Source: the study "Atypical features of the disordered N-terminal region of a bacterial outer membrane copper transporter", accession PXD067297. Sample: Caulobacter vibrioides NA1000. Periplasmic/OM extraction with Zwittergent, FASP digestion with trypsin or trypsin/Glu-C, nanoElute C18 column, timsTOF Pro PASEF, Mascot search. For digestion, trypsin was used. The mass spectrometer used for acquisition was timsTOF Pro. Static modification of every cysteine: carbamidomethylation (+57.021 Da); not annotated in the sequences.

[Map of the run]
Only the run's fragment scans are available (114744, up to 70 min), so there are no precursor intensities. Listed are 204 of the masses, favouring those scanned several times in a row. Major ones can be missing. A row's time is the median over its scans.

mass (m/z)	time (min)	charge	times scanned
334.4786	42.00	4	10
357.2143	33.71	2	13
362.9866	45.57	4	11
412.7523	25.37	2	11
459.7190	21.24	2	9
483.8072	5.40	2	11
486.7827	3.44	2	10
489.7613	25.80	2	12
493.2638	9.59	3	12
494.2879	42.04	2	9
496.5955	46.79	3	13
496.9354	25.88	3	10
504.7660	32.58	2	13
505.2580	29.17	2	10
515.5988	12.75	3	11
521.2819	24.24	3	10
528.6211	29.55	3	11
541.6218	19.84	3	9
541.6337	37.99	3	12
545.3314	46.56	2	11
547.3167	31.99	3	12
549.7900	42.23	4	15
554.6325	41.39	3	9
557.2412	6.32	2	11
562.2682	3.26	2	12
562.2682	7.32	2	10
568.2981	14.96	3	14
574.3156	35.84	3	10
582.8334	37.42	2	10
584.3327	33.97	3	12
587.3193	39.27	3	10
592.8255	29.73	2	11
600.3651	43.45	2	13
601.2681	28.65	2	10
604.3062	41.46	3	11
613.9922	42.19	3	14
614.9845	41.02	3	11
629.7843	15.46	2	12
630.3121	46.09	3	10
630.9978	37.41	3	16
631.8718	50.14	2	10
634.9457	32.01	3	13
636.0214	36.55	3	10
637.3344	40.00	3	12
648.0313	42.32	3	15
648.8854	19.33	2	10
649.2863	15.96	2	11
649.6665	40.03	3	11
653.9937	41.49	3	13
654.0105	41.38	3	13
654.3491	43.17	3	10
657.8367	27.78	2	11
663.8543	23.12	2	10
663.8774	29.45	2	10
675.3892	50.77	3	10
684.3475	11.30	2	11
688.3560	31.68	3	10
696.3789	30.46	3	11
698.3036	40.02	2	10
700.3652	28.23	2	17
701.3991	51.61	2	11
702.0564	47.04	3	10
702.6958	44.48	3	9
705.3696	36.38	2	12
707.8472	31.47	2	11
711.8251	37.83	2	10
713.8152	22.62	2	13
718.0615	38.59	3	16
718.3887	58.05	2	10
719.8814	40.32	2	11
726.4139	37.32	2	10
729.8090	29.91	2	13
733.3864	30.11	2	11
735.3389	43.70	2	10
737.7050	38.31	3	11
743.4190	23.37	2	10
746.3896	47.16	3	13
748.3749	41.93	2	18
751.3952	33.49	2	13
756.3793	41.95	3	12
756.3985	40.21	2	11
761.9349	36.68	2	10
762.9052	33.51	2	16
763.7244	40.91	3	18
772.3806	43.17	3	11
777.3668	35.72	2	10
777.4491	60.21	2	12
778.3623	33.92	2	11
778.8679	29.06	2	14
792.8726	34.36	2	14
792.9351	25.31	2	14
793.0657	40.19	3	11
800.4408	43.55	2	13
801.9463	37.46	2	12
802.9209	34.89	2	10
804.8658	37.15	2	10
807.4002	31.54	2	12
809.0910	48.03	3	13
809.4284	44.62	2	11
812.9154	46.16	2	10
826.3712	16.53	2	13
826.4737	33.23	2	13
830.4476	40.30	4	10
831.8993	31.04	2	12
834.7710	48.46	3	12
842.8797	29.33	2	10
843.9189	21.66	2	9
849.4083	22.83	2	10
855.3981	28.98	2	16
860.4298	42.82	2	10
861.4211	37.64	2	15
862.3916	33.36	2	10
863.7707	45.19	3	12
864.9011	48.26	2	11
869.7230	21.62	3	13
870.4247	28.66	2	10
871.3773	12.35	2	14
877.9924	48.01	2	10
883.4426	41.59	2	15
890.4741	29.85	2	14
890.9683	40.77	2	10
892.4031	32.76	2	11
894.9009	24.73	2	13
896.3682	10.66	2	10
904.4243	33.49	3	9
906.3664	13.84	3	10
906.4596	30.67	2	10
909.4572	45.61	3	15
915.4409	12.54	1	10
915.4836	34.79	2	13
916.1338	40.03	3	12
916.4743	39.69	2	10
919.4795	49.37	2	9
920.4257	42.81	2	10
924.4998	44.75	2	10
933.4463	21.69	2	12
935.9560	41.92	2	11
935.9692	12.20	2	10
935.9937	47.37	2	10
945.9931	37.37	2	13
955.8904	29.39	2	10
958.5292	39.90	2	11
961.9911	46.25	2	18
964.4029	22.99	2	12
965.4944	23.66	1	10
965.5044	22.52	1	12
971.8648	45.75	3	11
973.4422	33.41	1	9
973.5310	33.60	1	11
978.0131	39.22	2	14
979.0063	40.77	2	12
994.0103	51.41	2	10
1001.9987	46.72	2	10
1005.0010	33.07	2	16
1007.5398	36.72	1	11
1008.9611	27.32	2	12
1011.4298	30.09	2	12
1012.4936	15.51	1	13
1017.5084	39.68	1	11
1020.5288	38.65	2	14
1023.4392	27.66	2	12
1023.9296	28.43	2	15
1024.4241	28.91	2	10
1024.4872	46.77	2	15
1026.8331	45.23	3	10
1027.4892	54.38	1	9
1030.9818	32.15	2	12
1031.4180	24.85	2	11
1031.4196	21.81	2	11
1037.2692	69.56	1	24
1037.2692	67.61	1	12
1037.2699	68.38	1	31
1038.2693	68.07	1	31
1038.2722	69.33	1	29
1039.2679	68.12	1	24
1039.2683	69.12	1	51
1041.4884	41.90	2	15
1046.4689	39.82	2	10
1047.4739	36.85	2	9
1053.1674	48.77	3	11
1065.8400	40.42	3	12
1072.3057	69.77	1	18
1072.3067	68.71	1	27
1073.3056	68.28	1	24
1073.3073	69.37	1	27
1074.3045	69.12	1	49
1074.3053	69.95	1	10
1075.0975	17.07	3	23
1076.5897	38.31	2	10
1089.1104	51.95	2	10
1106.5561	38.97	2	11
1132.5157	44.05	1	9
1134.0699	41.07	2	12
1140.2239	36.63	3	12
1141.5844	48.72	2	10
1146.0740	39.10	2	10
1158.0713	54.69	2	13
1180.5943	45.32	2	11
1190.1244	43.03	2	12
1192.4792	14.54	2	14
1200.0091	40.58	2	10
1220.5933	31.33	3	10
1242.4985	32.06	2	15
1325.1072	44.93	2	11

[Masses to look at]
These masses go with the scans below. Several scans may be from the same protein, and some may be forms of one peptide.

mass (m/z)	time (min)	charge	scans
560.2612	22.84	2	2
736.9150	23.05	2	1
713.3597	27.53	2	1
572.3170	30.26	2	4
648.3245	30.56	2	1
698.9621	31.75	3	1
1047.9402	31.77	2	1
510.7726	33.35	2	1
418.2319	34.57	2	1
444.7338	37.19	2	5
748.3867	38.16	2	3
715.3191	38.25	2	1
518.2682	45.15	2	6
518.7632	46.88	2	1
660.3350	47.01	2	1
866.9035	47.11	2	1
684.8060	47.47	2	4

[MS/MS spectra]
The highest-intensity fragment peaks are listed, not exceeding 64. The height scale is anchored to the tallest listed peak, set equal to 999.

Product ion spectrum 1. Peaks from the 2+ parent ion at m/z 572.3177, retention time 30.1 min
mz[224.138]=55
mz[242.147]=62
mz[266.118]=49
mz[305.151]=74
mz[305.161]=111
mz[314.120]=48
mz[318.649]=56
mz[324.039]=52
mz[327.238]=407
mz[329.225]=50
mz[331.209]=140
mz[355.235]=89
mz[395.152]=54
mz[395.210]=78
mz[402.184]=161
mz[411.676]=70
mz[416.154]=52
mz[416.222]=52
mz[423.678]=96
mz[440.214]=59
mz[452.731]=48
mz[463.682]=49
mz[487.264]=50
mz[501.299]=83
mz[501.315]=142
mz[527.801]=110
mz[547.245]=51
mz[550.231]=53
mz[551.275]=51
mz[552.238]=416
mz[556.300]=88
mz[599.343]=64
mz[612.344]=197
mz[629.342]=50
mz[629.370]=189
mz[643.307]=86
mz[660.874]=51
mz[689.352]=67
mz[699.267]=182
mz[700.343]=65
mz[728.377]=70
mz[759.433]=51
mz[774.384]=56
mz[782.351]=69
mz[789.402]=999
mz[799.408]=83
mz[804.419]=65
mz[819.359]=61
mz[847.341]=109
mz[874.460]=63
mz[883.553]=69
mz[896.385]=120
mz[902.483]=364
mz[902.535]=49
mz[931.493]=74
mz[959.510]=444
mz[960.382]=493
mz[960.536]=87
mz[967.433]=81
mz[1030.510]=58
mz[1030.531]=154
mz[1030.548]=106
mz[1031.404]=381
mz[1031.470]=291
Ranking:
* LAGICQGIVGR, 99%
Marked peaks: b3-H2O 224.138; b3 242.147; a4 327.238; y3 331.209; b4 355.235; y7 2+ 395.210; internal ICQ 402.184; y5 501.315; y6-NH3 612.344; y6 629.370; b7 700.343; y7 789.402; y8 902.483; y9 959.510; y10 1030.548

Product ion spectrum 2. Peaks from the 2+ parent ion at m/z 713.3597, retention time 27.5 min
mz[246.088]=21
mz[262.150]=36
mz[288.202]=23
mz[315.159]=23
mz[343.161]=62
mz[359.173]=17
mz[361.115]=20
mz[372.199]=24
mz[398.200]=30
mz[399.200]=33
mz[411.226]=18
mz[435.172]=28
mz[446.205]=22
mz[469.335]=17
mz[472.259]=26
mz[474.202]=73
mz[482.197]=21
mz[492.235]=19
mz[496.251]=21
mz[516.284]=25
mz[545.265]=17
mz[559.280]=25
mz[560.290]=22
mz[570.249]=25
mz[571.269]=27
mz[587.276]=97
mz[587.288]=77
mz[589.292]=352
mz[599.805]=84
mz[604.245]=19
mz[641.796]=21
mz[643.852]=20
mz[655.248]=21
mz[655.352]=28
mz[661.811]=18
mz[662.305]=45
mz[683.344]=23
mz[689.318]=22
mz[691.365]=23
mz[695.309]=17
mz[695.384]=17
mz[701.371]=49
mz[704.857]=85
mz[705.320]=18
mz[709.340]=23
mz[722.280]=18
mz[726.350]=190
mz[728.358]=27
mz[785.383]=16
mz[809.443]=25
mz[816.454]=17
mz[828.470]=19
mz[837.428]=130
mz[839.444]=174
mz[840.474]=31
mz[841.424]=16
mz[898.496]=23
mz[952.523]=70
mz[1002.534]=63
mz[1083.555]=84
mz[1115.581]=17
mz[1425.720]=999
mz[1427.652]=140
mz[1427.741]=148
Ranking:
* LDNMILHPTESR, 99%
Marked peaks: y2 262.150; b3 343.161; internal NMI 359.173; internal DNM 361.115; a4 446.205; internal NMIL 472.259; b4 474.202; y4 492.235; b5-NH3 570.249; b5 587.288; y5 589.292; b6-NH3 683.344; parent-NH3 2+ 704.857; y6 726.350; b7 837.428; y7 839.444; y8 952.523; y9 1083.555; parent 1425.720

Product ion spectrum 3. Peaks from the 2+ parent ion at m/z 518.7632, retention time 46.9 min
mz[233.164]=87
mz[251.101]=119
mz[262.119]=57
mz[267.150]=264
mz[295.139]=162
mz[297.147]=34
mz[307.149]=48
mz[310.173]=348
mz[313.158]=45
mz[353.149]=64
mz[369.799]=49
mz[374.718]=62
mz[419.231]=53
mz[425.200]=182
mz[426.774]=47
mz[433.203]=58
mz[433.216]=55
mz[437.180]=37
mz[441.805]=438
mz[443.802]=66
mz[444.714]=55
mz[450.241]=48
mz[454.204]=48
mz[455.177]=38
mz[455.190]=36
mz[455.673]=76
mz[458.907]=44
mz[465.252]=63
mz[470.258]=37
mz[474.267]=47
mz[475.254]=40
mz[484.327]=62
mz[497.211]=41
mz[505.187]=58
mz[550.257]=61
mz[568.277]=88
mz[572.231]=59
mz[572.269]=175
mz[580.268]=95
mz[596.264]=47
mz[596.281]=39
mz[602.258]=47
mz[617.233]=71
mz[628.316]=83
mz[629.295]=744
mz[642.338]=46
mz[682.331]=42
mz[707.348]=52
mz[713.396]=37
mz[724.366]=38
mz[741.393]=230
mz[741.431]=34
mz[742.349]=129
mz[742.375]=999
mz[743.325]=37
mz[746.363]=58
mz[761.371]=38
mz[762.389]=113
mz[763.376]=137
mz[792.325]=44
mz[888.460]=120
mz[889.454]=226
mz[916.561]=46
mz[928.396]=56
Ranking:
* FFLGFN[Deamidated]YK, 99%
Marked peaks: a2 267.150; b2 295.139; y2 310.173; y3 425.200; b4 465.252; y4 572.269; y5 629.295; y6 742.375; y7 889.454

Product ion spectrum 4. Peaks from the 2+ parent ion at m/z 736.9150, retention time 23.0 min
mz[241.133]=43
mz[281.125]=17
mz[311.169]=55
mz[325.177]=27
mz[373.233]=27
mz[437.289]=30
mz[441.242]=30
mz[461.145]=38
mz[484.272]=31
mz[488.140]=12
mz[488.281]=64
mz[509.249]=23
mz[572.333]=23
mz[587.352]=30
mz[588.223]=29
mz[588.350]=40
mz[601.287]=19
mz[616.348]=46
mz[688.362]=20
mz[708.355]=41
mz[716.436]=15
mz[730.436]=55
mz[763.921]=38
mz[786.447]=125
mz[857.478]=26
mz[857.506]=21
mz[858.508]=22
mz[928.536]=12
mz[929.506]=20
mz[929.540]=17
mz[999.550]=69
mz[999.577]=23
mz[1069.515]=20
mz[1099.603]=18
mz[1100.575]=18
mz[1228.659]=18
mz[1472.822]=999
Ranking:
* KLMTAAAGAAVGGAGVK, 99%
Marked peaks: b3 373.233; b11-H2O 2+ 484.272; y6 488.281; y7 587.352; a6 588.350; b6 616.348; y10 786.447; y11 857.478; y12 928.536; y13 999.550; b13 1099.603; parent 1472.822

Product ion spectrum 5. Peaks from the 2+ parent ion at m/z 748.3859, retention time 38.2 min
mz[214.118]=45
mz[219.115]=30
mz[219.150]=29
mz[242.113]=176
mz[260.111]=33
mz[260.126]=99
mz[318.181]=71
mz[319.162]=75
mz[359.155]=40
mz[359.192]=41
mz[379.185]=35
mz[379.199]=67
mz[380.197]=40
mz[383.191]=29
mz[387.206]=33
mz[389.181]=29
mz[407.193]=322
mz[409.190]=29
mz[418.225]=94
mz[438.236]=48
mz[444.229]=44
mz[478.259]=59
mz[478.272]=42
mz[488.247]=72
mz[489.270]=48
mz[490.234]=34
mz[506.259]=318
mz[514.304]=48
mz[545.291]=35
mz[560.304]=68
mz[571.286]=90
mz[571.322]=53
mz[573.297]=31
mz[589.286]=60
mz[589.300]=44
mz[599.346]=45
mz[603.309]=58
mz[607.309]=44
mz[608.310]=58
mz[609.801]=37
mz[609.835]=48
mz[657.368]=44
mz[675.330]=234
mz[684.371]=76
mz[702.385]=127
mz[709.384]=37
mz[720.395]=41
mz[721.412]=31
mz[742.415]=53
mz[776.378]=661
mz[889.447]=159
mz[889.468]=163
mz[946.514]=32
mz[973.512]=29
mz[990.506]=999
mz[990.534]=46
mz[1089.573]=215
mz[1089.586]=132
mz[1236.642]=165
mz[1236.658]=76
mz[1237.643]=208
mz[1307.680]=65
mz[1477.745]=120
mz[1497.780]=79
Ranking: no peptide assigned

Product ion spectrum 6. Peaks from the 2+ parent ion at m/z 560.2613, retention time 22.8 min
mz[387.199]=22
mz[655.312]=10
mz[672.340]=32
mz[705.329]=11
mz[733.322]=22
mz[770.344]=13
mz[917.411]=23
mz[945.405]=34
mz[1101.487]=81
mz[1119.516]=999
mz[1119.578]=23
Ranking:
* NAFDREPDR, 90%
Marked peaks: y3 387.199; y5-NH3 655.312; y5 672.340; a6 705.329; b6 733.322; y6-NH3 770.344; y7-NH3 917.411; b8 945.405; parent 1119.516

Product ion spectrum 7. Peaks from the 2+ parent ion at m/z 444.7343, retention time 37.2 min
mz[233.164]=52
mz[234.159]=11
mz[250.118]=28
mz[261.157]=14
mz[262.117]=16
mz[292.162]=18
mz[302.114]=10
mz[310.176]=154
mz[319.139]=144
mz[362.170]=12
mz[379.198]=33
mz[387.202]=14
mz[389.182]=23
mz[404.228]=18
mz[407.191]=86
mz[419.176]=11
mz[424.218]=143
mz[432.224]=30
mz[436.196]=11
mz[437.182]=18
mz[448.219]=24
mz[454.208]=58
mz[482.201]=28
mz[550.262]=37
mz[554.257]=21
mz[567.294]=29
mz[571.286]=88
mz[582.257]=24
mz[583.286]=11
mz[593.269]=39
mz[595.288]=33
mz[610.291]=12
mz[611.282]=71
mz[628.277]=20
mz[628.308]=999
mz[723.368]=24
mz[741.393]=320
Compared with scan 3, the neutral mass is about 148.06 Da lighter. The peaks in common include scan 3's y2. Moved by the same mass: that scan's y4 to 424.218 (y3 here), y7 to 741.393 (y6 here).
Ranking:
* FLGFNYK, 99%
Marked peaks: a2 233.164; b2 261.157; internal FN 262.117; y2 310.176; internal GFN 319.139; y3-NH3 407.191; y3 424.218; internal LGFN 432.224; internal GFNY 482.201; y4-NH3 554.257; y4 571.286; y5-NH3 611.282; y5 628.308; y6 741.393

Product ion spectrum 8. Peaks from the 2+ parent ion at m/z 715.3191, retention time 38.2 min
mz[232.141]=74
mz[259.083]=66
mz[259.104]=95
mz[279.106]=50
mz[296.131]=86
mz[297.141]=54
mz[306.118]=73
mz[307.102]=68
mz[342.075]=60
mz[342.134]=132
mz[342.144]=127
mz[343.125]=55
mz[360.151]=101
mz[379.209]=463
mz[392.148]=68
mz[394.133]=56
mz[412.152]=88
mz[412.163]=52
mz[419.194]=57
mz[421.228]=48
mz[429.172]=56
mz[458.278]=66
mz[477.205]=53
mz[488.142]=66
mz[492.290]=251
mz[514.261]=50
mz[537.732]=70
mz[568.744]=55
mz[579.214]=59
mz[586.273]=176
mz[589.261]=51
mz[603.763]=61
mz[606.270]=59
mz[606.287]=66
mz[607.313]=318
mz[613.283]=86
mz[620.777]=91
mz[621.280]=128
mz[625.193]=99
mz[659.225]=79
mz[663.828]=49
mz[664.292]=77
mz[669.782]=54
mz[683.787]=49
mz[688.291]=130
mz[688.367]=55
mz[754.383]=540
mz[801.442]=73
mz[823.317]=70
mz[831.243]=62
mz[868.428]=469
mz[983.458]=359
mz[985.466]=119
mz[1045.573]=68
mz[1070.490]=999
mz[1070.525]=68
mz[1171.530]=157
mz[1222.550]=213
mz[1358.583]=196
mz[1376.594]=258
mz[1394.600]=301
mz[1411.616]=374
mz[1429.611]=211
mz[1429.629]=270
Ranking:
* GNSTSDNFDLFGR, 99%
Marked peaks: y2 232.141; b3 259.104; b4-H2O 342.144; b4-NH3 343.125; b4 360.151; y3 379.209; b5-H2O 429.172; y4 492.290; y10 2+ 586.273; y5 607.313; y11-H2O 2+ 620.777; y11-NH3 2+ 621.280; b7-NH3 659.225; y6 754.383; b8 823.317; y7 868.428; y8 983.458; y9 1070.490; y10 1171.530; parent 1429.629

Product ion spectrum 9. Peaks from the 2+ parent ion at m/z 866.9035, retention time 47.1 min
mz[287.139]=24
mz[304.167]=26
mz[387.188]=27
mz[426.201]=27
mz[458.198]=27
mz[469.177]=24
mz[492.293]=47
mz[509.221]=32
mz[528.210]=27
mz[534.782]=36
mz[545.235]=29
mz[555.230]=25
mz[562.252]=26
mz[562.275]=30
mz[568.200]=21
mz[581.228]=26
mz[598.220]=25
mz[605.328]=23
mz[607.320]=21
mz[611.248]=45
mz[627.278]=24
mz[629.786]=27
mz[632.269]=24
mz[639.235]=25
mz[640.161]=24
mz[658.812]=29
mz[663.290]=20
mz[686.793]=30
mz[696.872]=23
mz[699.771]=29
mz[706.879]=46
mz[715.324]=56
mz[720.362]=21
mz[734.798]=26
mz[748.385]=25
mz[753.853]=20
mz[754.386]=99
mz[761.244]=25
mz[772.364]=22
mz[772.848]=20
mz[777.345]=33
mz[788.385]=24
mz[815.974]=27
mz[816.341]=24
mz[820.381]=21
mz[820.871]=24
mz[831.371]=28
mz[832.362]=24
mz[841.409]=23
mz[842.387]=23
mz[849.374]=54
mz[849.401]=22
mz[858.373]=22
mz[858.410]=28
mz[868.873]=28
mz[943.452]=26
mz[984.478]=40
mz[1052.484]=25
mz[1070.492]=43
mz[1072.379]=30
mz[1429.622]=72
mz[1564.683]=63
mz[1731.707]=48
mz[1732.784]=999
Against scan 8, the neutral mass is about 303.17 Da heavier. Recurring here: that scan's y4, y5, y6 and y9.
Ranking:
* W[Trp->Kynurenin]LGNSTSDNFDLFGR, 90%
Marked peaks: b2 304.167; y7-NH3 2+ 426.201; b4-NH3 458.198; y4 492.293; b5-NH3 545.235; b5 562.252; y5 607.320; y11 2+ 629.786; y13 2+ 715.324; y6 754.386; parent-NH3 2+ 858.373; y9-H2O 1052.484; y9 1070.492; y13 1429.622; parent 1732.784

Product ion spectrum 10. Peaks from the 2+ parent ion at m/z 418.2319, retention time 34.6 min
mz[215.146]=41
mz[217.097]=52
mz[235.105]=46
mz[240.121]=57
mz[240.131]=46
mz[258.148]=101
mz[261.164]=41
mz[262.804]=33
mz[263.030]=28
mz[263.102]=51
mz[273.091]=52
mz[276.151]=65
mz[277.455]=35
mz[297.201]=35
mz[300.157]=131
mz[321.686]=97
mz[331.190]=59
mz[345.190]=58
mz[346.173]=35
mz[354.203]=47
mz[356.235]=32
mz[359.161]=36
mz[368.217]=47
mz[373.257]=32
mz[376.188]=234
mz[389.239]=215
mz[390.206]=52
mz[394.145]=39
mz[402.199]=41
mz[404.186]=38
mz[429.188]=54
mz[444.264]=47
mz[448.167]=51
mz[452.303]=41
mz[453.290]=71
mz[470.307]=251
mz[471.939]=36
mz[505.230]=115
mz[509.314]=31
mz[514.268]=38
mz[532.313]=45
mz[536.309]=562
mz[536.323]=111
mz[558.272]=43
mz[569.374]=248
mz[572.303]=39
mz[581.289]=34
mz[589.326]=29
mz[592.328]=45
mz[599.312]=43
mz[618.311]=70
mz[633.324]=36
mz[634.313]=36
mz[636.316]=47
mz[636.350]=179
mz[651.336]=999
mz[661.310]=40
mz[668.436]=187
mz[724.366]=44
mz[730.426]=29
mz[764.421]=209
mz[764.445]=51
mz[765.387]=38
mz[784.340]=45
Ranking:
* ALDFLEK, 99%
Marked peaks: y2-H2O 258.148; internal DF 263.102; y2 276.151; b3 300.157; internal LDF 376.188; y3 389.239; internal DFLE 505.230; y4 536.309; y5-H2O 633.324; y5-NH3 634.313; y5 651.336; y6 764.421

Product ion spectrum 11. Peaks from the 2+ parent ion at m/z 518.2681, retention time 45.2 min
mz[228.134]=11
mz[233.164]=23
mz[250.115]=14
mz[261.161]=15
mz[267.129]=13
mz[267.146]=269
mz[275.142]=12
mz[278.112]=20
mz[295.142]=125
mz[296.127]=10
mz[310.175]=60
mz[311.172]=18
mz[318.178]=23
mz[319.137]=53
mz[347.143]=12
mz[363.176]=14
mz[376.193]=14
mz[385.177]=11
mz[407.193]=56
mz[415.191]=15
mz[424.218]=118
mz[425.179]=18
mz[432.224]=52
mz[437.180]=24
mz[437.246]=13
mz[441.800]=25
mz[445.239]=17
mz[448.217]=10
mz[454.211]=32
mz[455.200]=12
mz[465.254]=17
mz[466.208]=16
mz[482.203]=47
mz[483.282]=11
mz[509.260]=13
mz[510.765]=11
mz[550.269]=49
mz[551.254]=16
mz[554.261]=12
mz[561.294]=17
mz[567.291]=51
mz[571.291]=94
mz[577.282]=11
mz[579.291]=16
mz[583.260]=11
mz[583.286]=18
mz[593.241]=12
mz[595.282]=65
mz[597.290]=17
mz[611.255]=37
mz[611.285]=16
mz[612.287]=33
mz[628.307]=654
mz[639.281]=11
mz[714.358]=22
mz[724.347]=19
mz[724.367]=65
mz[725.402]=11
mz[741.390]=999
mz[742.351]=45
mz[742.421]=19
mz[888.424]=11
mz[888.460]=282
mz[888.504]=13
Against scan 3, the neutral mass is about 0.99 Da lighter. The peaks in common include that scan's b2 and y2. Moved by the same mass: that scan's y3 to 424.218, y4 to 571.291, y5 to 628.307, y6 to 741.390, y7 to 888.460.
Ranking:
* FFLGFNYK, 99%
Marked peaks: internal FL-CO 233.164; internal FL 261.161; a2 267.146; internal NY 278.112; b2 295.142; y2 310.175; internal FLG 318.178; internal GFN 319.137; y3-NH3 407.193; y3 424.218; internal FNY 425.179; internal LGFN 432.224; internal GFNY 482.203; parent-H2O 2+ 509.260; y4-NH3 554.261; y4 571.291; y5-NH3 611.285; y5 628.307; y6-NH3 724.367; y6 741.390; y7 888.460

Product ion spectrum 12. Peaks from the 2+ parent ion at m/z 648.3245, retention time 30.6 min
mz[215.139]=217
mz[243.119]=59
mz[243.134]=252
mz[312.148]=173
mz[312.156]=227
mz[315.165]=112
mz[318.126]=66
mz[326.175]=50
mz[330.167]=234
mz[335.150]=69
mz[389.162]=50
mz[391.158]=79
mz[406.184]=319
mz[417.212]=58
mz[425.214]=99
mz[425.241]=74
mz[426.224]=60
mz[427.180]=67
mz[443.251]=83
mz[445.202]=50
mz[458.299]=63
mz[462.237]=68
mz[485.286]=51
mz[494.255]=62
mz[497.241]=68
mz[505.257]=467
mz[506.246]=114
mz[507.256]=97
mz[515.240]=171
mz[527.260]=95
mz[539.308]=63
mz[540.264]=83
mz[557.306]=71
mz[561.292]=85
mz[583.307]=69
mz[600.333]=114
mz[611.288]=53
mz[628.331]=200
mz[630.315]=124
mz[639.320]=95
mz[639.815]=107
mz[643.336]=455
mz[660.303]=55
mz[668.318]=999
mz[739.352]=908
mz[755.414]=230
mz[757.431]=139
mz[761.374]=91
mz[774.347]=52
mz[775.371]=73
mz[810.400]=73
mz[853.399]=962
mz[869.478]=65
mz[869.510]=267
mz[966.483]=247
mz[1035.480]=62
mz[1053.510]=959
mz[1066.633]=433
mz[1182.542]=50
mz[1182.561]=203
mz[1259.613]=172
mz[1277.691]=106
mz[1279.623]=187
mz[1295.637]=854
Ranking:
* IESLNAYVACR, 99%
Marked peaks: a2 215.139; b2 243.134; b3-H2O 312.156; internal SLN 315.165; y2-NH3 318.126; b3 330.167; y2 335.150; y3-NH3 389.162; y3 406.184; b4-H2O 425.241; b4 443.251; internal LNAY 462.237; y4 505.257; y9 2+ 527.260; b5-NH3 540.264; a6 600.333; b6 628.331; parent-H2O 2+ 639.320; parent-NH3 2+ 639.815; y5 668.318; y6 739.352; y7 853.399; y8 966.483; y9 1053.510; y10 1182.561; parent 1295.637

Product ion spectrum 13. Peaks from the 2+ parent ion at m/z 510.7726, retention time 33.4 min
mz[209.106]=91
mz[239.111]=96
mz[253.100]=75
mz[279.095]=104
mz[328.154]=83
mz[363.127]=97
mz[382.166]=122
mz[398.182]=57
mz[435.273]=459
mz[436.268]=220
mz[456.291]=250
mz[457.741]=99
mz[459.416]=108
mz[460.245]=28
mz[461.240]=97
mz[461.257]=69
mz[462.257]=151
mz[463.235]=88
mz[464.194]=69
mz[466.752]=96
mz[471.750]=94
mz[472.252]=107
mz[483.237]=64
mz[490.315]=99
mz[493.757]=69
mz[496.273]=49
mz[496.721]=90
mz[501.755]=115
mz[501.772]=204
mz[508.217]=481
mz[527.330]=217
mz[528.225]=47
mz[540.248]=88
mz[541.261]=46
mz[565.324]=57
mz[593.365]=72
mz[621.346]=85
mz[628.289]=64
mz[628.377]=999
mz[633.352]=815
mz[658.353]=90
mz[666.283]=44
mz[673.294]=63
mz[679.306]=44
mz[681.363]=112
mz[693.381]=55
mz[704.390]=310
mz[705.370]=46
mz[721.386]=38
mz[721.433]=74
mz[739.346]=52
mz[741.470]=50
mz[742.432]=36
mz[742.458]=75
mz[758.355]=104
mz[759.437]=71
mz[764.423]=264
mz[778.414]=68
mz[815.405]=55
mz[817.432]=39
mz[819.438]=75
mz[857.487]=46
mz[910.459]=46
Ranking: no peptide assigned

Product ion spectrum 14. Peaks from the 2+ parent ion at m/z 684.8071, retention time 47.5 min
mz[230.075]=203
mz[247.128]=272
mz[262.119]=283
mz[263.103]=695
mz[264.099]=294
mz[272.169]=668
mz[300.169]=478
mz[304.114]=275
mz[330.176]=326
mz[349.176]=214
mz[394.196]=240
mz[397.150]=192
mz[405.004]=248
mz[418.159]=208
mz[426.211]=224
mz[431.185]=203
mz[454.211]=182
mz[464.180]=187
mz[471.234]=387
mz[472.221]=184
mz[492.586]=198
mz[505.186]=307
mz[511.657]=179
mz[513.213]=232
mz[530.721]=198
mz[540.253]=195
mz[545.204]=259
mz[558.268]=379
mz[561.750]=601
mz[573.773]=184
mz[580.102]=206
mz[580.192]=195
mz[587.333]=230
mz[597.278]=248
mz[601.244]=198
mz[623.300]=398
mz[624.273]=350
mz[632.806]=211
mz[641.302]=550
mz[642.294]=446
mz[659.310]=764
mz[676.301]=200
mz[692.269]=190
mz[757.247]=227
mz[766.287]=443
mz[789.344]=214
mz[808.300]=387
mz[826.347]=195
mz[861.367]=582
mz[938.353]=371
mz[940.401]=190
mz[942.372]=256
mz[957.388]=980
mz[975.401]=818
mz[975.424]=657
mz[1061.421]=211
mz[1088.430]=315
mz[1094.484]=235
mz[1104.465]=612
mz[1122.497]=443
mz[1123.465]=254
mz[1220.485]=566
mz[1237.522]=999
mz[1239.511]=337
Ranking:
* WLGNSTSDNFDL, 99%
Marked peaks: internal DN 230.075; y2 247.128; internal NF 262.119; internal FD 263.103; b2 300.169; internal TSD 304.114; y3 394.196; internal TSDN 418.159; b4-NH3 454.211; internal SDNF 464.180; b4 471.234; b5-H2O 540.253; b5 558.268; b6-H2O 641.302; b6-NH3 642.294; b6 659.310; parent-NH3 2+ 676.301; b8 861.367; b9-H2O 957.388; b9 975.424; a10 1094.484; b10-H2O 1104.465; b10 1122.497; b11-NH3 1220.485; b11 1237.522

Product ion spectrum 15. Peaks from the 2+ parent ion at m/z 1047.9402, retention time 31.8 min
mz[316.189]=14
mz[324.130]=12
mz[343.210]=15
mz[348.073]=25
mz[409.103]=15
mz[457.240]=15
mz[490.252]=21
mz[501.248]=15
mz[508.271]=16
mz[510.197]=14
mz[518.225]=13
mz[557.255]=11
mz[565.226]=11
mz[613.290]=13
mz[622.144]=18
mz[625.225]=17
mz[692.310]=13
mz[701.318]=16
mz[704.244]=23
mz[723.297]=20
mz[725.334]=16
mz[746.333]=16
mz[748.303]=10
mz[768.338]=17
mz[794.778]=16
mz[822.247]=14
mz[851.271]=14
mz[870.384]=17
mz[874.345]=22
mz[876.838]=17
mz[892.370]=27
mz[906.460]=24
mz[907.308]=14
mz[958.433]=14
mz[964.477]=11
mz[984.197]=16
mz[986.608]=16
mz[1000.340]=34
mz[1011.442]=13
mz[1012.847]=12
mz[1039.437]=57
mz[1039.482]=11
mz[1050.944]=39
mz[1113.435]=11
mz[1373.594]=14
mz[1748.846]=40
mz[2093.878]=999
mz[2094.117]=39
Ranking:
* EADGHAAAFLICDCCGATR, 60%
Marked peaks: b5 510.197; b8 723.297; b9 870.384; parent-NH3 2+ 1039.437

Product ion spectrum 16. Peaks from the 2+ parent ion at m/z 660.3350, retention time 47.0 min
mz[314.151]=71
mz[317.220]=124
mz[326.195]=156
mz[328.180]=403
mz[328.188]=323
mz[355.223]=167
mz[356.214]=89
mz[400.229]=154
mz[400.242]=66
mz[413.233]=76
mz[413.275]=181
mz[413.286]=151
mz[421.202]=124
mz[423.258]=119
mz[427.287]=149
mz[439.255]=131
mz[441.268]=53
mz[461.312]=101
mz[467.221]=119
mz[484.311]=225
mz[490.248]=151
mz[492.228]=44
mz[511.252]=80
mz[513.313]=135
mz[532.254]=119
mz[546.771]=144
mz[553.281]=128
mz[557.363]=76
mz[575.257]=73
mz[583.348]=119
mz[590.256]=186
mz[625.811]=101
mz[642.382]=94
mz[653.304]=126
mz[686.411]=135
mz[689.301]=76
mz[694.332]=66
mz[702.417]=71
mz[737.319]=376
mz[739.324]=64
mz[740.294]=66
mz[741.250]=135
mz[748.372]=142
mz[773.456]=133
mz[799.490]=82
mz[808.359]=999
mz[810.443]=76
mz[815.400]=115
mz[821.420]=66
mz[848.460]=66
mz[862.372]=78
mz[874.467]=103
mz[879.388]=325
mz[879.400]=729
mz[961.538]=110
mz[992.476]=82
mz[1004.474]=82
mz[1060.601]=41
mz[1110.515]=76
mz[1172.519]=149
Ranking:
* VDLLAAFDDGGAR, 99%
Marked peaks: b3 328.188; a4 413.275; b4-H2O 423.258; b4 441.268; y11 2+ 553.281; b6 583.348; y6 590.256; y7 737.319; y8 808.359; y9-NH3 862.372; y9 879.400; y10 992.476

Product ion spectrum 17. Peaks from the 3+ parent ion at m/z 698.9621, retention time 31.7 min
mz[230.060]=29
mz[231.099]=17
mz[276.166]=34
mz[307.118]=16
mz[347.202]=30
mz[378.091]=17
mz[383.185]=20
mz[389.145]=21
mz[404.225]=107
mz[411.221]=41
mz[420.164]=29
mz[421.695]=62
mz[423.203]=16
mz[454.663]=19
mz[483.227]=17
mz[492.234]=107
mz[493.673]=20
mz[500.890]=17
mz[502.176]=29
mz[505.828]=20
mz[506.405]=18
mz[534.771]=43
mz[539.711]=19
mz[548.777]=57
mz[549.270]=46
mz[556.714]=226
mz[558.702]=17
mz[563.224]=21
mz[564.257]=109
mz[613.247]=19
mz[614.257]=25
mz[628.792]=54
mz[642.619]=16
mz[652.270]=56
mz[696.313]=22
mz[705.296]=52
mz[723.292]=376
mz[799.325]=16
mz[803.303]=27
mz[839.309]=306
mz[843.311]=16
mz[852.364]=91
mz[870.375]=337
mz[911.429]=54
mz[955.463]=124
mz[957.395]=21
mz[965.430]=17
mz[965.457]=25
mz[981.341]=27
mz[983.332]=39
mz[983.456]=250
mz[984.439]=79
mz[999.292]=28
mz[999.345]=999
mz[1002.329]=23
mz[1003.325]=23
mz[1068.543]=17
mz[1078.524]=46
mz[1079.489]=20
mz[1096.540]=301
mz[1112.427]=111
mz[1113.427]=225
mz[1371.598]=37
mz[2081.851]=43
Ranking:
* EADGHAAAFLICDCCGATR, 99%
Marked peaks: y2 276.166; y3 347.202; internal CCG 378.091; y4 404.225; y7 2+ 420.164; b10-H2O 2+ 483.227; b10 2+ 492.234; b11 2+ 548.777; y9 2+ 556.714; b6-H2O 563.224; y5 564.257; b12 2+ 628.792; b7 652.270; b8-H2O 705.296; y7 839.309; b9-H2O 852.364; b9 870.375; a10 955.463; b10-H2O 965.457; y8-H2O 981.341; b10 983.456; y8 999.345; a11 1068.543; b11-H2O 1078.524; b11 1096.540; y9 1112.427; b13 1371.598

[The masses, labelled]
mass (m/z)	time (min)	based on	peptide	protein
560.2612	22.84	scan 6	NAFDREPDR	chvT
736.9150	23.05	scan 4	KLMTAAAGAAVGGAGVK	Uncharacterized protein (A0A0H3CDE0)
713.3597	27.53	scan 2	LDNMILHPTESR	Phosphotransferase family protein (A0A0H3C4Z9)
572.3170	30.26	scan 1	LAGICQGIVGR	Phosphotransferase family protein (A0A0H3C4Z9)
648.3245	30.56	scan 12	IESLNAYVACR	Zinc uptake regulation protein (A0A0H3C4D3)
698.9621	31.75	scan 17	EADGHAAAFLICDCCGATR	Zinc uptake regulation protein (A0A0H3C4D3)
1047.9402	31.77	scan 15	EADGHAAAFLICDCCGATR (uncertain)	Zinc uptake regulation protein (A0A0H3C4D3), if the peptide is right
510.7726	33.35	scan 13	unassigned	-
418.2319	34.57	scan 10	ALDFLEK	Zinc uptake regulation protein (A0A0H3C4D3)
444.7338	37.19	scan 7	FLGFNYK	chvT
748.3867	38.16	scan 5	unassigned	-
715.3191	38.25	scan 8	GNSTSDNFDLFGR	chvT
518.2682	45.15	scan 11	FFLGFNYK	chvT
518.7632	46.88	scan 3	FFLGFN[Deamidated]YK	chvT
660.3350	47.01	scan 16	VDLLAAFDDGGAR	NAD-dependent formate dehydrogenase alpha subunit (A0A0H3C930)
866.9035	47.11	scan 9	W[Trp->Kynurenin]LGNSTSDNFDLFGR	chvT
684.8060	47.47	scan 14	WLGNSTSDNFDL	chvT

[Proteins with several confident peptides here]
- Scans 1 and 2: 2 peptides of Phosphotransferase family protein (CCNA_00301, A0A0H3C4Z9). These scans cover residues 225-236 and 316-326 of its 360 residues.
- Scans 3, 6, 7, 8, 9, 11 and 14: 6 peptides of TonB-dependent outer membrane receptor ChvT (chvT, A0A0H3CCA6). These scans cover residues 1060-1083 and 1085-1092 of its 1093 residues.
- Scans 10, 12 and 17: 3 peptides of Zinc uptake regulation protein (CCNA_00362, A0A0H3C4D3). These scans cover residues 81-87, 94-104 and 106-124 of its 161 residues. Scan 15 may belong here too.